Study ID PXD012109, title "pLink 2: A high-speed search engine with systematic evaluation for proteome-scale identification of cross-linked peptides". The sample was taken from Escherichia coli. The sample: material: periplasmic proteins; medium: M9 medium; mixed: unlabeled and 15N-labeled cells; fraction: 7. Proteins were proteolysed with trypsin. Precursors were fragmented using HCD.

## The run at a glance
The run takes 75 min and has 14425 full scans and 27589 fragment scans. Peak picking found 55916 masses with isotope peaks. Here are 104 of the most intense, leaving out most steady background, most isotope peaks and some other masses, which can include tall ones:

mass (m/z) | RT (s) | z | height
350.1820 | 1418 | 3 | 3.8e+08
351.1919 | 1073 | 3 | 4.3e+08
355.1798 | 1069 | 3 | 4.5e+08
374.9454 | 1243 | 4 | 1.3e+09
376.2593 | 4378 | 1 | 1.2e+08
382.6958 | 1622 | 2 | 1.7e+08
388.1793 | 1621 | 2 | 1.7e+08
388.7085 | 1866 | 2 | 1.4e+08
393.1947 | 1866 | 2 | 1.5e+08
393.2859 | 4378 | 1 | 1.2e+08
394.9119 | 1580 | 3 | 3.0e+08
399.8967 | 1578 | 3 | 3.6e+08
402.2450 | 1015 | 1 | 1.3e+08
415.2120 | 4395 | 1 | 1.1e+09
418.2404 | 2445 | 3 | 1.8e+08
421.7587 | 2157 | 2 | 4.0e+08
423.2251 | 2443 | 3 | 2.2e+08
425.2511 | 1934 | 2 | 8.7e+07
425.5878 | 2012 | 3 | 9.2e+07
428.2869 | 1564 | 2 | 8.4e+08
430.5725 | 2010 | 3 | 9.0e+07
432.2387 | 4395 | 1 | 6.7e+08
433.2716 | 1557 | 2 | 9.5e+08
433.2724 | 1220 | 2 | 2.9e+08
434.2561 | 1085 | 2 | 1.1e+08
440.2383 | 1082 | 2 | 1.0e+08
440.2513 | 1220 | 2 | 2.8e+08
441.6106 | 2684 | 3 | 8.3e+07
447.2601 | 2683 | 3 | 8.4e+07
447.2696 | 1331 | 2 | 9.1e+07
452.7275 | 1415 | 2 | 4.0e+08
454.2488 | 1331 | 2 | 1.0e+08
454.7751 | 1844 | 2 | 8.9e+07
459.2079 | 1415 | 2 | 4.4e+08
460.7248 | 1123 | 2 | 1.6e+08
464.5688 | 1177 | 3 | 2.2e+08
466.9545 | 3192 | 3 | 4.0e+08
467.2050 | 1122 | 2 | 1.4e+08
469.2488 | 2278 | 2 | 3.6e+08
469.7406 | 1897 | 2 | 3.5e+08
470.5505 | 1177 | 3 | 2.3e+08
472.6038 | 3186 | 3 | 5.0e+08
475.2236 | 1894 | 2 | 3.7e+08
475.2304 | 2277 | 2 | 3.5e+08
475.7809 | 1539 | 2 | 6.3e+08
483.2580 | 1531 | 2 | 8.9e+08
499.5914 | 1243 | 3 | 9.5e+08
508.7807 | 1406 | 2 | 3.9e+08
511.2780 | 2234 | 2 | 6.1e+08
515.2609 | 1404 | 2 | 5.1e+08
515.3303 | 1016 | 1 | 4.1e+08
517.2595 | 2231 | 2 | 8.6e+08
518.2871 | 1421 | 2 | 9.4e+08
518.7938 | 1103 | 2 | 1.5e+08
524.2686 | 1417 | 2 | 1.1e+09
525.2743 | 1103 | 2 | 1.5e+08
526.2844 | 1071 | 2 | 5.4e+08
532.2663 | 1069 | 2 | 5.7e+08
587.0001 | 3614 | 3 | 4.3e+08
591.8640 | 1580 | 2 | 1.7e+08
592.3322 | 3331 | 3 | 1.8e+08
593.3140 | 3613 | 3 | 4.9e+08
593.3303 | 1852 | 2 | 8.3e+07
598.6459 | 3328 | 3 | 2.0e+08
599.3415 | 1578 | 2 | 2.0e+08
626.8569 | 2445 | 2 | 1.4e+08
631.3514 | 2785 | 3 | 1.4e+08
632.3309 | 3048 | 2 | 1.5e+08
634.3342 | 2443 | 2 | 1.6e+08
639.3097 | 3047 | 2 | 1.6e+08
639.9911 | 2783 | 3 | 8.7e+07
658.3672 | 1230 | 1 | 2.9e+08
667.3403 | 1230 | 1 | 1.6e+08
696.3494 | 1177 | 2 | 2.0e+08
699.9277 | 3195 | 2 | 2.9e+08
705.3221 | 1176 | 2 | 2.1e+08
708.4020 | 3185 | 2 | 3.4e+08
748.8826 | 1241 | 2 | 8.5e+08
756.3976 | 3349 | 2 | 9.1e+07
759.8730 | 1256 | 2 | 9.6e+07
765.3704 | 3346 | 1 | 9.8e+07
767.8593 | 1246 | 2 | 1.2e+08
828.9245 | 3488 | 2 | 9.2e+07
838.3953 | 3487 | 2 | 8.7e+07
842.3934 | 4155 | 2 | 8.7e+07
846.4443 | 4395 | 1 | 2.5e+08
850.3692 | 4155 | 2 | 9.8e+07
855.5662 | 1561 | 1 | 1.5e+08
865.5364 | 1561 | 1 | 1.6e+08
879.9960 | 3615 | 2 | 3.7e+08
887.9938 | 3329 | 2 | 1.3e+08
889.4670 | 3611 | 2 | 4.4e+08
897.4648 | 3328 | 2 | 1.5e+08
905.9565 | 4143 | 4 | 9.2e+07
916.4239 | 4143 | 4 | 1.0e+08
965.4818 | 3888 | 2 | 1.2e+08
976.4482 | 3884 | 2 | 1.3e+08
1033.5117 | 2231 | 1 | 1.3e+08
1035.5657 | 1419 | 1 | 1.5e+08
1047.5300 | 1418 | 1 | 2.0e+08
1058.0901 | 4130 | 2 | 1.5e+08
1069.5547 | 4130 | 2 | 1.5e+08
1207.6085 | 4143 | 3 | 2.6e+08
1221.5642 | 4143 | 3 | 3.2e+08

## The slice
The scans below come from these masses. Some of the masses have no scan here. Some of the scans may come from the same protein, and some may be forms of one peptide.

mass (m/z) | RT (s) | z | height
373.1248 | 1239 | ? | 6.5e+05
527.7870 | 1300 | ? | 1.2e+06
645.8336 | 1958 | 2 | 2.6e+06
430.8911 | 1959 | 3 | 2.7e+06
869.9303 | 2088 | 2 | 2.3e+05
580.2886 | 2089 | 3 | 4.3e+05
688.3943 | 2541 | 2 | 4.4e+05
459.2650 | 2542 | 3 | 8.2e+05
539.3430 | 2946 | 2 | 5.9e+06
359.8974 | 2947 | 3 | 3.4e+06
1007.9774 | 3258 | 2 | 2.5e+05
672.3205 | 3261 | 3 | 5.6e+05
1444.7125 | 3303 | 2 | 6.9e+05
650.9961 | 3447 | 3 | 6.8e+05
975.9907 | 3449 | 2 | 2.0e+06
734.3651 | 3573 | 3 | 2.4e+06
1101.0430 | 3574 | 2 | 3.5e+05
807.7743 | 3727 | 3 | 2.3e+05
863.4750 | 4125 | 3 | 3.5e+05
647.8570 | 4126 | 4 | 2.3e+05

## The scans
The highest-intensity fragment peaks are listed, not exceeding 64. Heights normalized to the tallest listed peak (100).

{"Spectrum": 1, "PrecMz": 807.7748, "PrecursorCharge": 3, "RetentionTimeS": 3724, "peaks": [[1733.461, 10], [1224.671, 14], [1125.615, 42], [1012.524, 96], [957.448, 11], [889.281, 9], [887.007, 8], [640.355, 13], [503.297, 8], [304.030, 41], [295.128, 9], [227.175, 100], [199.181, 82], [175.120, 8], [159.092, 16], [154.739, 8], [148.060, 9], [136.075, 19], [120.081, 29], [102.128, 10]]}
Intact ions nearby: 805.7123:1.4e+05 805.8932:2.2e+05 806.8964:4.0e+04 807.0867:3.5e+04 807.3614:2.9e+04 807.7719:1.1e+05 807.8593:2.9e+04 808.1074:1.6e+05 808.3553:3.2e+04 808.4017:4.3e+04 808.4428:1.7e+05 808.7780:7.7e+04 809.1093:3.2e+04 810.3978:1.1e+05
Annotation: y1 175.120, y4 503.297, y5 640.355, y8 1012.524, y9 1125.615, y10 1224.671, b2 227.175, a2 199.181, Imm-F 120.081, Imm-W 159.092
Proposed peptide: LLLPASSNSQWVLPFQHSLQR
Est. probability: 0.90

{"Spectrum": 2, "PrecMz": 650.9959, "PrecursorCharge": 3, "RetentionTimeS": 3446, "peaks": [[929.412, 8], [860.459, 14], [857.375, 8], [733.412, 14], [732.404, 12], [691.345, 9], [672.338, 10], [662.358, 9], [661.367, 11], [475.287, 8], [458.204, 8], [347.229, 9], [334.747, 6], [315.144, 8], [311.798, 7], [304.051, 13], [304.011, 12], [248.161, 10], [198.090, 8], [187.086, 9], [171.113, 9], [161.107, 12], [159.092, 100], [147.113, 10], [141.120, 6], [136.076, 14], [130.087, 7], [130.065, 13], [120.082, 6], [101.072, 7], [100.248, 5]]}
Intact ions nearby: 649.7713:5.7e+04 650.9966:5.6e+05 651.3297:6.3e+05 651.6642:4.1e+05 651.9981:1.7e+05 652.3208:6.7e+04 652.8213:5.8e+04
Annotation: y1 147.113, y2 248.161, y3 347.229, y4 475.287, y5 661.367, y6 732.404, y8 860.459, y1-NH3 130.087, b5-H2O 458.204, b7-H2O 672.338, a2 171.113, internal WQ 315.144, Imm-Q 101.072, Imm-Y 136.076, Imm-W 159.092
Proposed peptide: TPGGYTIWNTGAAWQVTK
Est. probability: 0.90

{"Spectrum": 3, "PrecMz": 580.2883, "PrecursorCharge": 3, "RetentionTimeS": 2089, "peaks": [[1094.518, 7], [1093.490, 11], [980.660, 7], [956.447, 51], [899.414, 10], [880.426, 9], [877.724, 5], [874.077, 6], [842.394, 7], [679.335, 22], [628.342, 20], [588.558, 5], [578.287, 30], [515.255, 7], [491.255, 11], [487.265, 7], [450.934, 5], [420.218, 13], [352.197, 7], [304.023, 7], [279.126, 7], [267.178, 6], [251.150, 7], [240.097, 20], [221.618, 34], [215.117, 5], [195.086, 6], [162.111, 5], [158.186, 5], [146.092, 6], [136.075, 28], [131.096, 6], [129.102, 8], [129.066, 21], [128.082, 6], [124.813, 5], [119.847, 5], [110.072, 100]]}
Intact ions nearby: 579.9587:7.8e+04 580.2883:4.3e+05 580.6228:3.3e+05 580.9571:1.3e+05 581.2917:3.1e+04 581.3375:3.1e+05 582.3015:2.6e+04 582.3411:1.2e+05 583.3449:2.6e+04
Annotation: y4 420.218, y5 491.255, y6 578.287, y7 679.335, y8 842.394, y9 899.414, y10 956.447, y11 1093.490, y2-NH3 215.117, b2-NH3 240.097, b3-H2O 352.197, b4-H2O 515.255, b5-H2O 628.342, b8-NH3 880.426, internal HG 195.086, internal IH 251.150, Imm-H 110.072, Imm-Y 136.075
Proposed peptide: QQLYIHGGYTSATSGR
Est. probability: 0.99

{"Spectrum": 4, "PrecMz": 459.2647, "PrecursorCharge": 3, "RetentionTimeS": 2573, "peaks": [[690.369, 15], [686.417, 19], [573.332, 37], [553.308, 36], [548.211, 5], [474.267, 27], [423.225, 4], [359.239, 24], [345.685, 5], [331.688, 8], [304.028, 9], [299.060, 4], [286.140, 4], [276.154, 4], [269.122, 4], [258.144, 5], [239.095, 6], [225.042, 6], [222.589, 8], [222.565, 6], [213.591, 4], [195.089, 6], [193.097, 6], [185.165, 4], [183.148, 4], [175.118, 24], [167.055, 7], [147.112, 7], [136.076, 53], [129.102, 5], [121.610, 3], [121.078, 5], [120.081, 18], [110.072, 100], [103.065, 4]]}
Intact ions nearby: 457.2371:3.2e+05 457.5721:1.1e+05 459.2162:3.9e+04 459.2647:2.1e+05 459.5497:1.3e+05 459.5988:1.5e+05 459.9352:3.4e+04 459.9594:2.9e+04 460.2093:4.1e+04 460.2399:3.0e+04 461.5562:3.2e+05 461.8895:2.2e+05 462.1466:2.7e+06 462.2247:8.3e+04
Annotation: y1 175.118, y3 359.239, y4 474.267, y5 573.332, y6 686.417, b5 553.308, b6 690.369, b6^2+ 345.685, b2-NH3 269.122, internal GH 195.089, internal VDA 286.140, Imm-H 110.072
Proposed peptide: ERPIGHLVDALR
Est. probability: 0.99

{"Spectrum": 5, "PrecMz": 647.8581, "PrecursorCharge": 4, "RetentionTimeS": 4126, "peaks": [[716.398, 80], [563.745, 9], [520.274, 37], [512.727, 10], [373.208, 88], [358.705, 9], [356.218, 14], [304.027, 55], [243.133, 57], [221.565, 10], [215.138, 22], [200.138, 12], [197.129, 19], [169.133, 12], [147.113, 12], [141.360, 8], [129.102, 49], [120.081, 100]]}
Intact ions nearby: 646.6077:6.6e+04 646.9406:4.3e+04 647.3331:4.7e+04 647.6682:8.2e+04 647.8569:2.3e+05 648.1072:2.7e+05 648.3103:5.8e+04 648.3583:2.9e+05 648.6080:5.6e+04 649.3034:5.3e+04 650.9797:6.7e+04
Annotation: y1 147.113, y3 373.208, y4 520.274, y6 716.398, y6^2+ 358.705, b2 243.133, b3 356.218, y1-H2O 129.102, a2 215.138, internal PV-CO 169.133, internal PV 197.129, internal AK 200.138, Imm-F 120.081
Proposed peptide: IELAKPGKEDMLSLFSLPVFPEK
Est. probability: 0.90

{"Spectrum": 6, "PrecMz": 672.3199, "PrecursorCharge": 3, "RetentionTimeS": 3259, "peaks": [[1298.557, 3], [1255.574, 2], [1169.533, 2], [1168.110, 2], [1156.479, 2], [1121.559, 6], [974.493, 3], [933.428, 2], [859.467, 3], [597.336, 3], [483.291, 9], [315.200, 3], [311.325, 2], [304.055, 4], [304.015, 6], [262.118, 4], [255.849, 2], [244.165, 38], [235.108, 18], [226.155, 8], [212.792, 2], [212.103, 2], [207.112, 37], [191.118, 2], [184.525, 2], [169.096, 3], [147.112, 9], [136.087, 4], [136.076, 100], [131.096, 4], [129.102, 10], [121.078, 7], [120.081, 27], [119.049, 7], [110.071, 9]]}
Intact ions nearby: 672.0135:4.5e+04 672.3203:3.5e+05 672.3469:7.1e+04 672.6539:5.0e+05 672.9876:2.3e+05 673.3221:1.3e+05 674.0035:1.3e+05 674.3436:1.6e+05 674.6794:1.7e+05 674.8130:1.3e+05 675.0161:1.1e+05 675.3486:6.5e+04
Annotation: y1 147.112, y2 244.165, y3 315.200, y5 483.291, y6 597.336, y8 859.467, y9 974.493, y10 1121.559, b2 235.108, b9 1156.479, y1-H2O 129.102, y2-H2O 226.155, a2 207.112, internal PA 169.096, internal NP 212.103, internal FN 262.118, Imm-H 110.071, Imm-F 120.081, Imm-Y 136.076
Proposed peptide: YAFNFNHFDYVNPAAPK
Est. probability: 0.99

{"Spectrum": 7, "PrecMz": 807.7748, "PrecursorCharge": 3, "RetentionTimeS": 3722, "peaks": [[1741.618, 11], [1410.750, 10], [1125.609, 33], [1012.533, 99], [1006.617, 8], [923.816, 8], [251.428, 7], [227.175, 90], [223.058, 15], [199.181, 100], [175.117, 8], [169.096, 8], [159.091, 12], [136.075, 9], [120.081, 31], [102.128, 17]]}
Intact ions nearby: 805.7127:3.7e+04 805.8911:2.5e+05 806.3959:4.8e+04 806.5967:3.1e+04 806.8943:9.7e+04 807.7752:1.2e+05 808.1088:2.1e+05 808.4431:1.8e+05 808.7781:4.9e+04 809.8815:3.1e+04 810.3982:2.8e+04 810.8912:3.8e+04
Same precursor as scan 1 and at about the same time. Recurring here: that scan's b2, y1, y8 and y9.
Annotation: y1 175.117, y8 1012.533, y9 1125.609, y11 1410.750, b2 227.175, a2 199.181, internal PA 169.096, Imm-F 120.081, Imm-W 159.091
Proposed peptide: LLLPASSNSQWVLPFQHSLQR
Est. probability: 0.90

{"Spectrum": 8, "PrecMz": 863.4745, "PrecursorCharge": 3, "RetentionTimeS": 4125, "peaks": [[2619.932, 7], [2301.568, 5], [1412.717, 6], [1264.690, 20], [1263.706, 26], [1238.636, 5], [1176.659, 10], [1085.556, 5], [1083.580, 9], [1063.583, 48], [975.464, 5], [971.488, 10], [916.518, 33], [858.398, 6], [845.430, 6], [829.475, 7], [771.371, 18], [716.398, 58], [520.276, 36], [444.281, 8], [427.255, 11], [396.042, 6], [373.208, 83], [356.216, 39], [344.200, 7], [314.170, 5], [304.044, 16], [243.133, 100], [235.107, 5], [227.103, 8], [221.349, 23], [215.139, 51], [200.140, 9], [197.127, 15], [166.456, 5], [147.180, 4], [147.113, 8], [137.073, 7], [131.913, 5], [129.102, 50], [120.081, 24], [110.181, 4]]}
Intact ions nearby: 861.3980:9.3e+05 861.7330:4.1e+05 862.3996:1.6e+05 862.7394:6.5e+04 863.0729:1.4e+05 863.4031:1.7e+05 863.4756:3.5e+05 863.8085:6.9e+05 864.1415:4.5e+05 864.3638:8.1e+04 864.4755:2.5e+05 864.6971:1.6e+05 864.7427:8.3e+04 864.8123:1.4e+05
Same neutral mass as scan 5, at another charge and at about the same time. The peaks in common include that scan's b2, b3, y1, y3, y4 and y6.
Annotation: y1 147.113, y3 373.208, y4 520.276, y6 716.398, y7 829.475, y8 916.518, y9 1063.583, y10 1176.659, y11 1263.706, b2 243.133, b3 356.216, b4 427.255, y1-H2O 129.102, a2 215.139, internal PV 197.127, internal AK 200.140, internal PE 227.103, internal FS 235.107, internal ELA 314.170, Imm-F 120.081
Proposed peptide: IELAKPGKEDMLSLFSLPVFPEK
Est. probability: 0.99

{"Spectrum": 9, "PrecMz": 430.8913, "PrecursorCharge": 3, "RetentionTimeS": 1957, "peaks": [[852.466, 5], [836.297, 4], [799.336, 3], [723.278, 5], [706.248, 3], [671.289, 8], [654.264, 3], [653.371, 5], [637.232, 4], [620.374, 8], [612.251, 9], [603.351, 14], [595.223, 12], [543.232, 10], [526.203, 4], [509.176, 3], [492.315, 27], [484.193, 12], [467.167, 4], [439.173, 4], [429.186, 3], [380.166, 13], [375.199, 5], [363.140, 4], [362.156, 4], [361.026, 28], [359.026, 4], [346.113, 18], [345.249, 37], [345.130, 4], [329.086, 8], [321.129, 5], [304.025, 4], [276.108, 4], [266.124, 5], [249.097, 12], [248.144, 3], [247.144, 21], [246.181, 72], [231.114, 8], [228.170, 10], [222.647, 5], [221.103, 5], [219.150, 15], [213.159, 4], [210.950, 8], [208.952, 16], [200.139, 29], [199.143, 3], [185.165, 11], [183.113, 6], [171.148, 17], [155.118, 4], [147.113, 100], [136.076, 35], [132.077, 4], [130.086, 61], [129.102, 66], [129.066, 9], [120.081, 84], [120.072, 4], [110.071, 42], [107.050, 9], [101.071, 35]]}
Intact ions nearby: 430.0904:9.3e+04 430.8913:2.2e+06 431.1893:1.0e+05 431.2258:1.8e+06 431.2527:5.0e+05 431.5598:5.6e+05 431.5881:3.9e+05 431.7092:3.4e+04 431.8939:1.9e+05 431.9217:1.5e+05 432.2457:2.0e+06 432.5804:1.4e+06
Annotation: y1 147.113, y2 246.181, y3 345.249, y4 492.315, y5 620.374, b3 380.166, b4 543.232, b5 671.289, b6 799.336, y1-H2O 129.102, y1-NH3 130.086, y2-H2O 228.170, y5-NH3 603.351, b3-H2O 362.156, b3-NH3 363.140, b4-NH3 526.203, b5-NH3 654.264, internal VV-CO 171.148, internal VV 199.143, internal FV-CO 219.150, internal FV 247.144, internal QH 266.124, internal QFV 375.199, internal QHY 429.186, Imm-Q 101.071, Imm-H 110.071, Imm-F 120.081, Imm-Y 136.076
Proposed peptide: NQHYQQFVVK
Est. probability: 0.99

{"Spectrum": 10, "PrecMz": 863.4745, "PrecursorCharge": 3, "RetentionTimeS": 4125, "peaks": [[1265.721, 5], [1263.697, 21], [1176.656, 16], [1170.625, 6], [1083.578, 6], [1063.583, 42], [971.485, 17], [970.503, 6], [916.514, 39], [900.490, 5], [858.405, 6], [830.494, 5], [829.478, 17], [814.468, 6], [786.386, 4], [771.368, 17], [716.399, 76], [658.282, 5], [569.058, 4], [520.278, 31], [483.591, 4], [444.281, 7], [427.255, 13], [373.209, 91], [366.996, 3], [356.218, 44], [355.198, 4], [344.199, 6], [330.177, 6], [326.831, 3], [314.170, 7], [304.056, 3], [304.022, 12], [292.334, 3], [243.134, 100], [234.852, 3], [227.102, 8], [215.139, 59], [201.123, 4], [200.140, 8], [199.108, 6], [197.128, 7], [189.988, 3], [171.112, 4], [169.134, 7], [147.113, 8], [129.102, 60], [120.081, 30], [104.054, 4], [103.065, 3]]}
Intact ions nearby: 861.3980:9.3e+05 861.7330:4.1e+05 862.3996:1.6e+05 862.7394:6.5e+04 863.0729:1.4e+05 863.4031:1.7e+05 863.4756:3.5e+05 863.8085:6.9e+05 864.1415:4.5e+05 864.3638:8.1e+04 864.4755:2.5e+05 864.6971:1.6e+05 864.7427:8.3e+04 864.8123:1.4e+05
Same precursor as scan 8 and at about the same time. Shared peaks include scan 8's y3, y4, y6, y7, y8, y9, y10 and y11.
Annotation: y1 147.113, y3 373.209, y4 520.278, y6 716.399, y7 829.478, y8 916.514, y9 1063.583, y10 1176.656, y11 1263.697, b2 243.134, b3 356.218, b4 427.255, y1-H2O 129.102, y3-H2O 355.198, a2 215.139, internal PV-CO 169.134, internal PV 197.128, internal PE-CO 199.108, internal AK 200.140, internal LS 201.123, internal PE 227.102, internal ELA 314.170, internal PVF 344.199, internal PGKEDM 658.282, Imm-M 104.054, Imm-F 120.081
Proposed peptide: IELAKPGKEDMLSLFSLPVFPEK
Est. probability: 0.99

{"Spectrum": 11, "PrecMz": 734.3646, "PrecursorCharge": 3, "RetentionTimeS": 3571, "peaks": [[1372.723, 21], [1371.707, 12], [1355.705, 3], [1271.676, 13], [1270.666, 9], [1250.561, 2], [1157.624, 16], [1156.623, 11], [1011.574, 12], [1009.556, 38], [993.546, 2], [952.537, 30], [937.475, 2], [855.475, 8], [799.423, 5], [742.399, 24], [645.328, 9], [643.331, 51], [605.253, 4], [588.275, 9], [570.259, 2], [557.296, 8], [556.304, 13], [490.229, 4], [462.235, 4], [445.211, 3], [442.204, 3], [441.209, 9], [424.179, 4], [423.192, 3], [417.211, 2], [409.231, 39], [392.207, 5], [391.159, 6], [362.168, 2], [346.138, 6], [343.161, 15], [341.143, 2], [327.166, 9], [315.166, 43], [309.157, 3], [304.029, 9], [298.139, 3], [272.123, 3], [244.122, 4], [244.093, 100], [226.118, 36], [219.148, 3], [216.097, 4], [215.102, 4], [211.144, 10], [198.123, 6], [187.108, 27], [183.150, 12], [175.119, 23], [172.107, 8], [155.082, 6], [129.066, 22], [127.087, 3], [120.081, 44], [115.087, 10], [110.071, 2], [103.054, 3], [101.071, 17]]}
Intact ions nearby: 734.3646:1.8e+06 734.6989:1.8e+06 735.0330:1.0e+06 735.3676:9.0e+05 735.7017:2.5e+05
Annotation: y1 175.119, y3 409.231, y4 556.304, y5 643.331, y6 742.399, y7 855.475, y8 952.537, y9 1009.556, y10 1156.623, y11 1270.666, y12 1371.707, b2 129.066, b3 244.093, b4 343.161, b5 490.229, b6 605.253, y3-NH3 392.207, a2 101.071, a3 216.097, a4 315.166, a5 462.235, internal GP-CO 127.087, internal GP 155.082, internal PL-CO 183.150, internal VS 187.108, internal PQ-CO 198.123, internal PL 211.144, internal DV 215.102, internal PQ 226.118, internal GDV 272.123, internal PQT-H2O 309.157, internal PQT 327.166, internal DPQ 341.143, internal DVF 362.168, internal PQTN 441.209, internal PQTNF 588.275, Imm-H 110.071, Imm-F 120.081, y11 13C 1271.676
Proposed peptide: AGDVFDPQTNFGPLVSFPHR
Est. probability: 0.99

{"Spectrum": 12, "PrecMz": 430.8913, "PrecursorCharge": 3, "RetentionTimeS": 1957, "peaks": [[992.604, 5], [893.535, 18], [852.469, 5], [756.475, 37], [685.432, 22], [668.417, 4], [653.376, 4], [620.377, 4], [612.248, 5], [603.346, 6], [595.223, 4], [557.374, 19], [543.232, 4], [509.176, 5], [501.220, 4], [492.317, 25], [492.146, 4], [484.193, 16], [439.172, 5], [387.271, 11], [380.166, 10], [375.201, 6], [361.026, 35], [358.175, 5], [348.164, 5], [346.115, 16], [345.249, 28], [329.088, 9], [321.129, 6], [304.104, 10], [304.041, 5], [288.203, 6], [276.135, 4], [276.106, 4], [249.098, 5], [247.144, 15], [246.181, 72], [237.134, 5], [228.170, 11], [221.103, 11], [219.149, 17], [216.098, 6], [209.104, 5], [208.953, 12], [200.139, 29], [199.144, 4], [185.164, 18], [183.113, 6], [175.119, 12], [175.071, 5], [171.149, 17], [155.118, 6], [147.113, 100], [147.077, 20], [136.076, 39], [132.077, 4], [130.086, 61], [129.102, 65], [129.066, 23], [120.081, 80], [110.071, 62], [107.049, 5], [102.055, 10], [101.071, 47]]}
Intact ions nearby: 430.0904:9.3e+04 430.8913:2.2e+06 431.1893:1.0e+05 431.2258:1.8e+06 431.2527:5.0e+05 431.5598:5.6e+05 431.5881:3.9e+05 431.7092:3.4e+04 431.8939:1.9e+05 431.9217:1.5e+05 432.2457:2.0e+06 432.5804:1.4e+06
The same precursor as scan 9 and at about the same time. Recurring here: scan 9's b3, b4, y1, y2, y3, y4 and y5.
Annotation: y1 147.113, y2 246.181, y3 345.249, y4 492.317, y5 620.377, b3 380.166, b4 543.232, y1-H2O 129.102, y1-NH3 130.086, y2-H2O 228.170, y5-NH3 603.346, internal VV-CO 171.149, internal VV 199.144, internal FV-CO 219.149, internal FV 247.144, internal QF 276.135, internal QFV 375.201, Imm-Q 101.071, Imm-H 110.071, Imm-F 120.081, Imm-Y 136.076
Proposed peptide: NQHYQQFVVK
Est. probability: 0.99

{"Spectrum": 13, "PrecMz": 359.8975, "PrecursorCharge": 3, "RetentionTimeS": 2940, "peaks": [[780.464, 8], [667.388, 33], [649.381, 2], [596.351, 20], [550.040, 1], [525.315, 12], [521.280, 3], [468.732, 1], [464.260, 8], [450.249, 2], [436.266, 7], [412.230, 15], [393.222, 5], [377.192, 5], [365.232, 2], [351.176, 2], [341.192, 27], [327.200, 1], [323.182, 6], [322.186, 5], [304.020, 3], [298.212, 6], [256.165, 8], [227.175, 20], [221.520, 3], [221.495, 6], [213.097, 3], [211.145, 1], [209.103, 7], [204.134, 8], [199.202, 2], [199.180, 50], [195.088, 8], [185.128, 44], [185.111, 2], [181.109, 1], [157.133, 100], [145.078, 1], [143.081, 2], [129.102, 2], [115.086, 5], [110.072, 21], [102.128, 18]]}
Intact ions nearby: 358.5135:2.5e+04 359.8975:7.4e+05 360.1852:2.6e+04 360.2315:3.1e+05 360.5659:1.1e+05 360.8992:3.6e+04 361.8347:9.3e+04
Annotation: y2 204.134, y3 341.192, y4 412.230, y5 525.315, y6 596.351, y7 667.388, y8 780.464, b2 185.128, b3 298.212, y1-H2O 129.102, y3-H2O 323.182, a2 157.133, internal AA-CO 115.086, internal AA 143.081, internal AH-CO 181.109, internal HG 195.088, internal LL-CO 199.180, internal AH 209.103, internal LL 227.175, internal LAA 256.165, internal LAH 322.186, internal AALA 327.200, internal ALAH 393.222, Imm-H 110.072
Proposed peptide: ALLLAALAHGK
Est. probability: 0.99

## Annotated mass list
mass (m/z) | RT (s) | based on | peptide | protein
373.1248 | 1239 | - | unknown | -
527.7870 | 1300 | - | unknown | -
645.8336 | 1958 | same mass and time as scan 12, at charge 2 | NQHYQQFVVK | aroA
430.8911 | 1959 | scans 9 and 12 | NQHYQQFVVK | aroA
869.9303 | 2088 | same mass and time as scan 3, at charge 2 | QQLYIHGGYTSATSGR | betB
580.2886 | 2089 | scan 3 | QQLYIHGGYTSATSGR | betB
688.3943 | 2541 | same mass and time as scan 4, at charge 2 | ERPIGHLVDALR | aroA
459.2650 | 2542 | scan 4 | ERPIGHLVDALR | aroA
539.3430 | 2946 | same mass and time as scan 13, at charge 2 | ALLLAALAHGK | aroA
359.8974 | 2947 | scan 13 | ALLLAALAHGK | aroA
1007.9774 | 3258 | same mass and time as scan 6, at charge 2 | YAFNFNHFDYVNPAAPK | yejA
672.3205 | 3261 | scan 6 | YAFNFNHFDYVNPAAPK | yejA
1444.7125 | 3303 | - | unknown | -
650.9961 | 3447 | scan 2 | TPGGYTIWNTGAAWQVTK | cirA
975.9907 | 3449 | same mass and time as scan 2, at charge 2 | TPGGYTIWNTGAAWQVTK | cirA
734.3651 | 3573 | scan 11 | AGDVFDPQTNFGPLVSFPHR | betB
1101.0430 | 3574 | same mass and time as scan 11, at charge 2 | AGDVFDPQTNFGPLVSFPHR | betB
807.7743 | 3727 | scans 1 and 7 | LLLPASSNSQWVLPFQHSLQR | yejA
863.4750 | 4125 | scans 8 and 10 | IELAKPGKEDMLSLFSLPVFPEK | yejA
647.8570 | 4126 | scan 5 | IELAKPGKEDMLSLFSLPVFPEK | yejA

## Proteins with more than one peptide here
- Scans 1, 5, 6, 7, 8 and 10: 3 peptides of Uncharacterized protein YejA (yejA, P33913). These scans cover residues 36-52, 170-192 and 435-455 of its 604 residues.
- Scans 3 and 11: 2 peptides of Betaine aldehyde dehydrogenase (betB, Q7AH91). These scans cover residues 7-22 and 315-334 of its 490 residues.
- Scans 4, 9, 12 and 13: 3 peptides of 3-phosphoshikimate 1-carboxyvinyltransferase (aroA, P0A6D4). These scans cover residues 28-38, 123-134 and 217-226 of its 427 residues.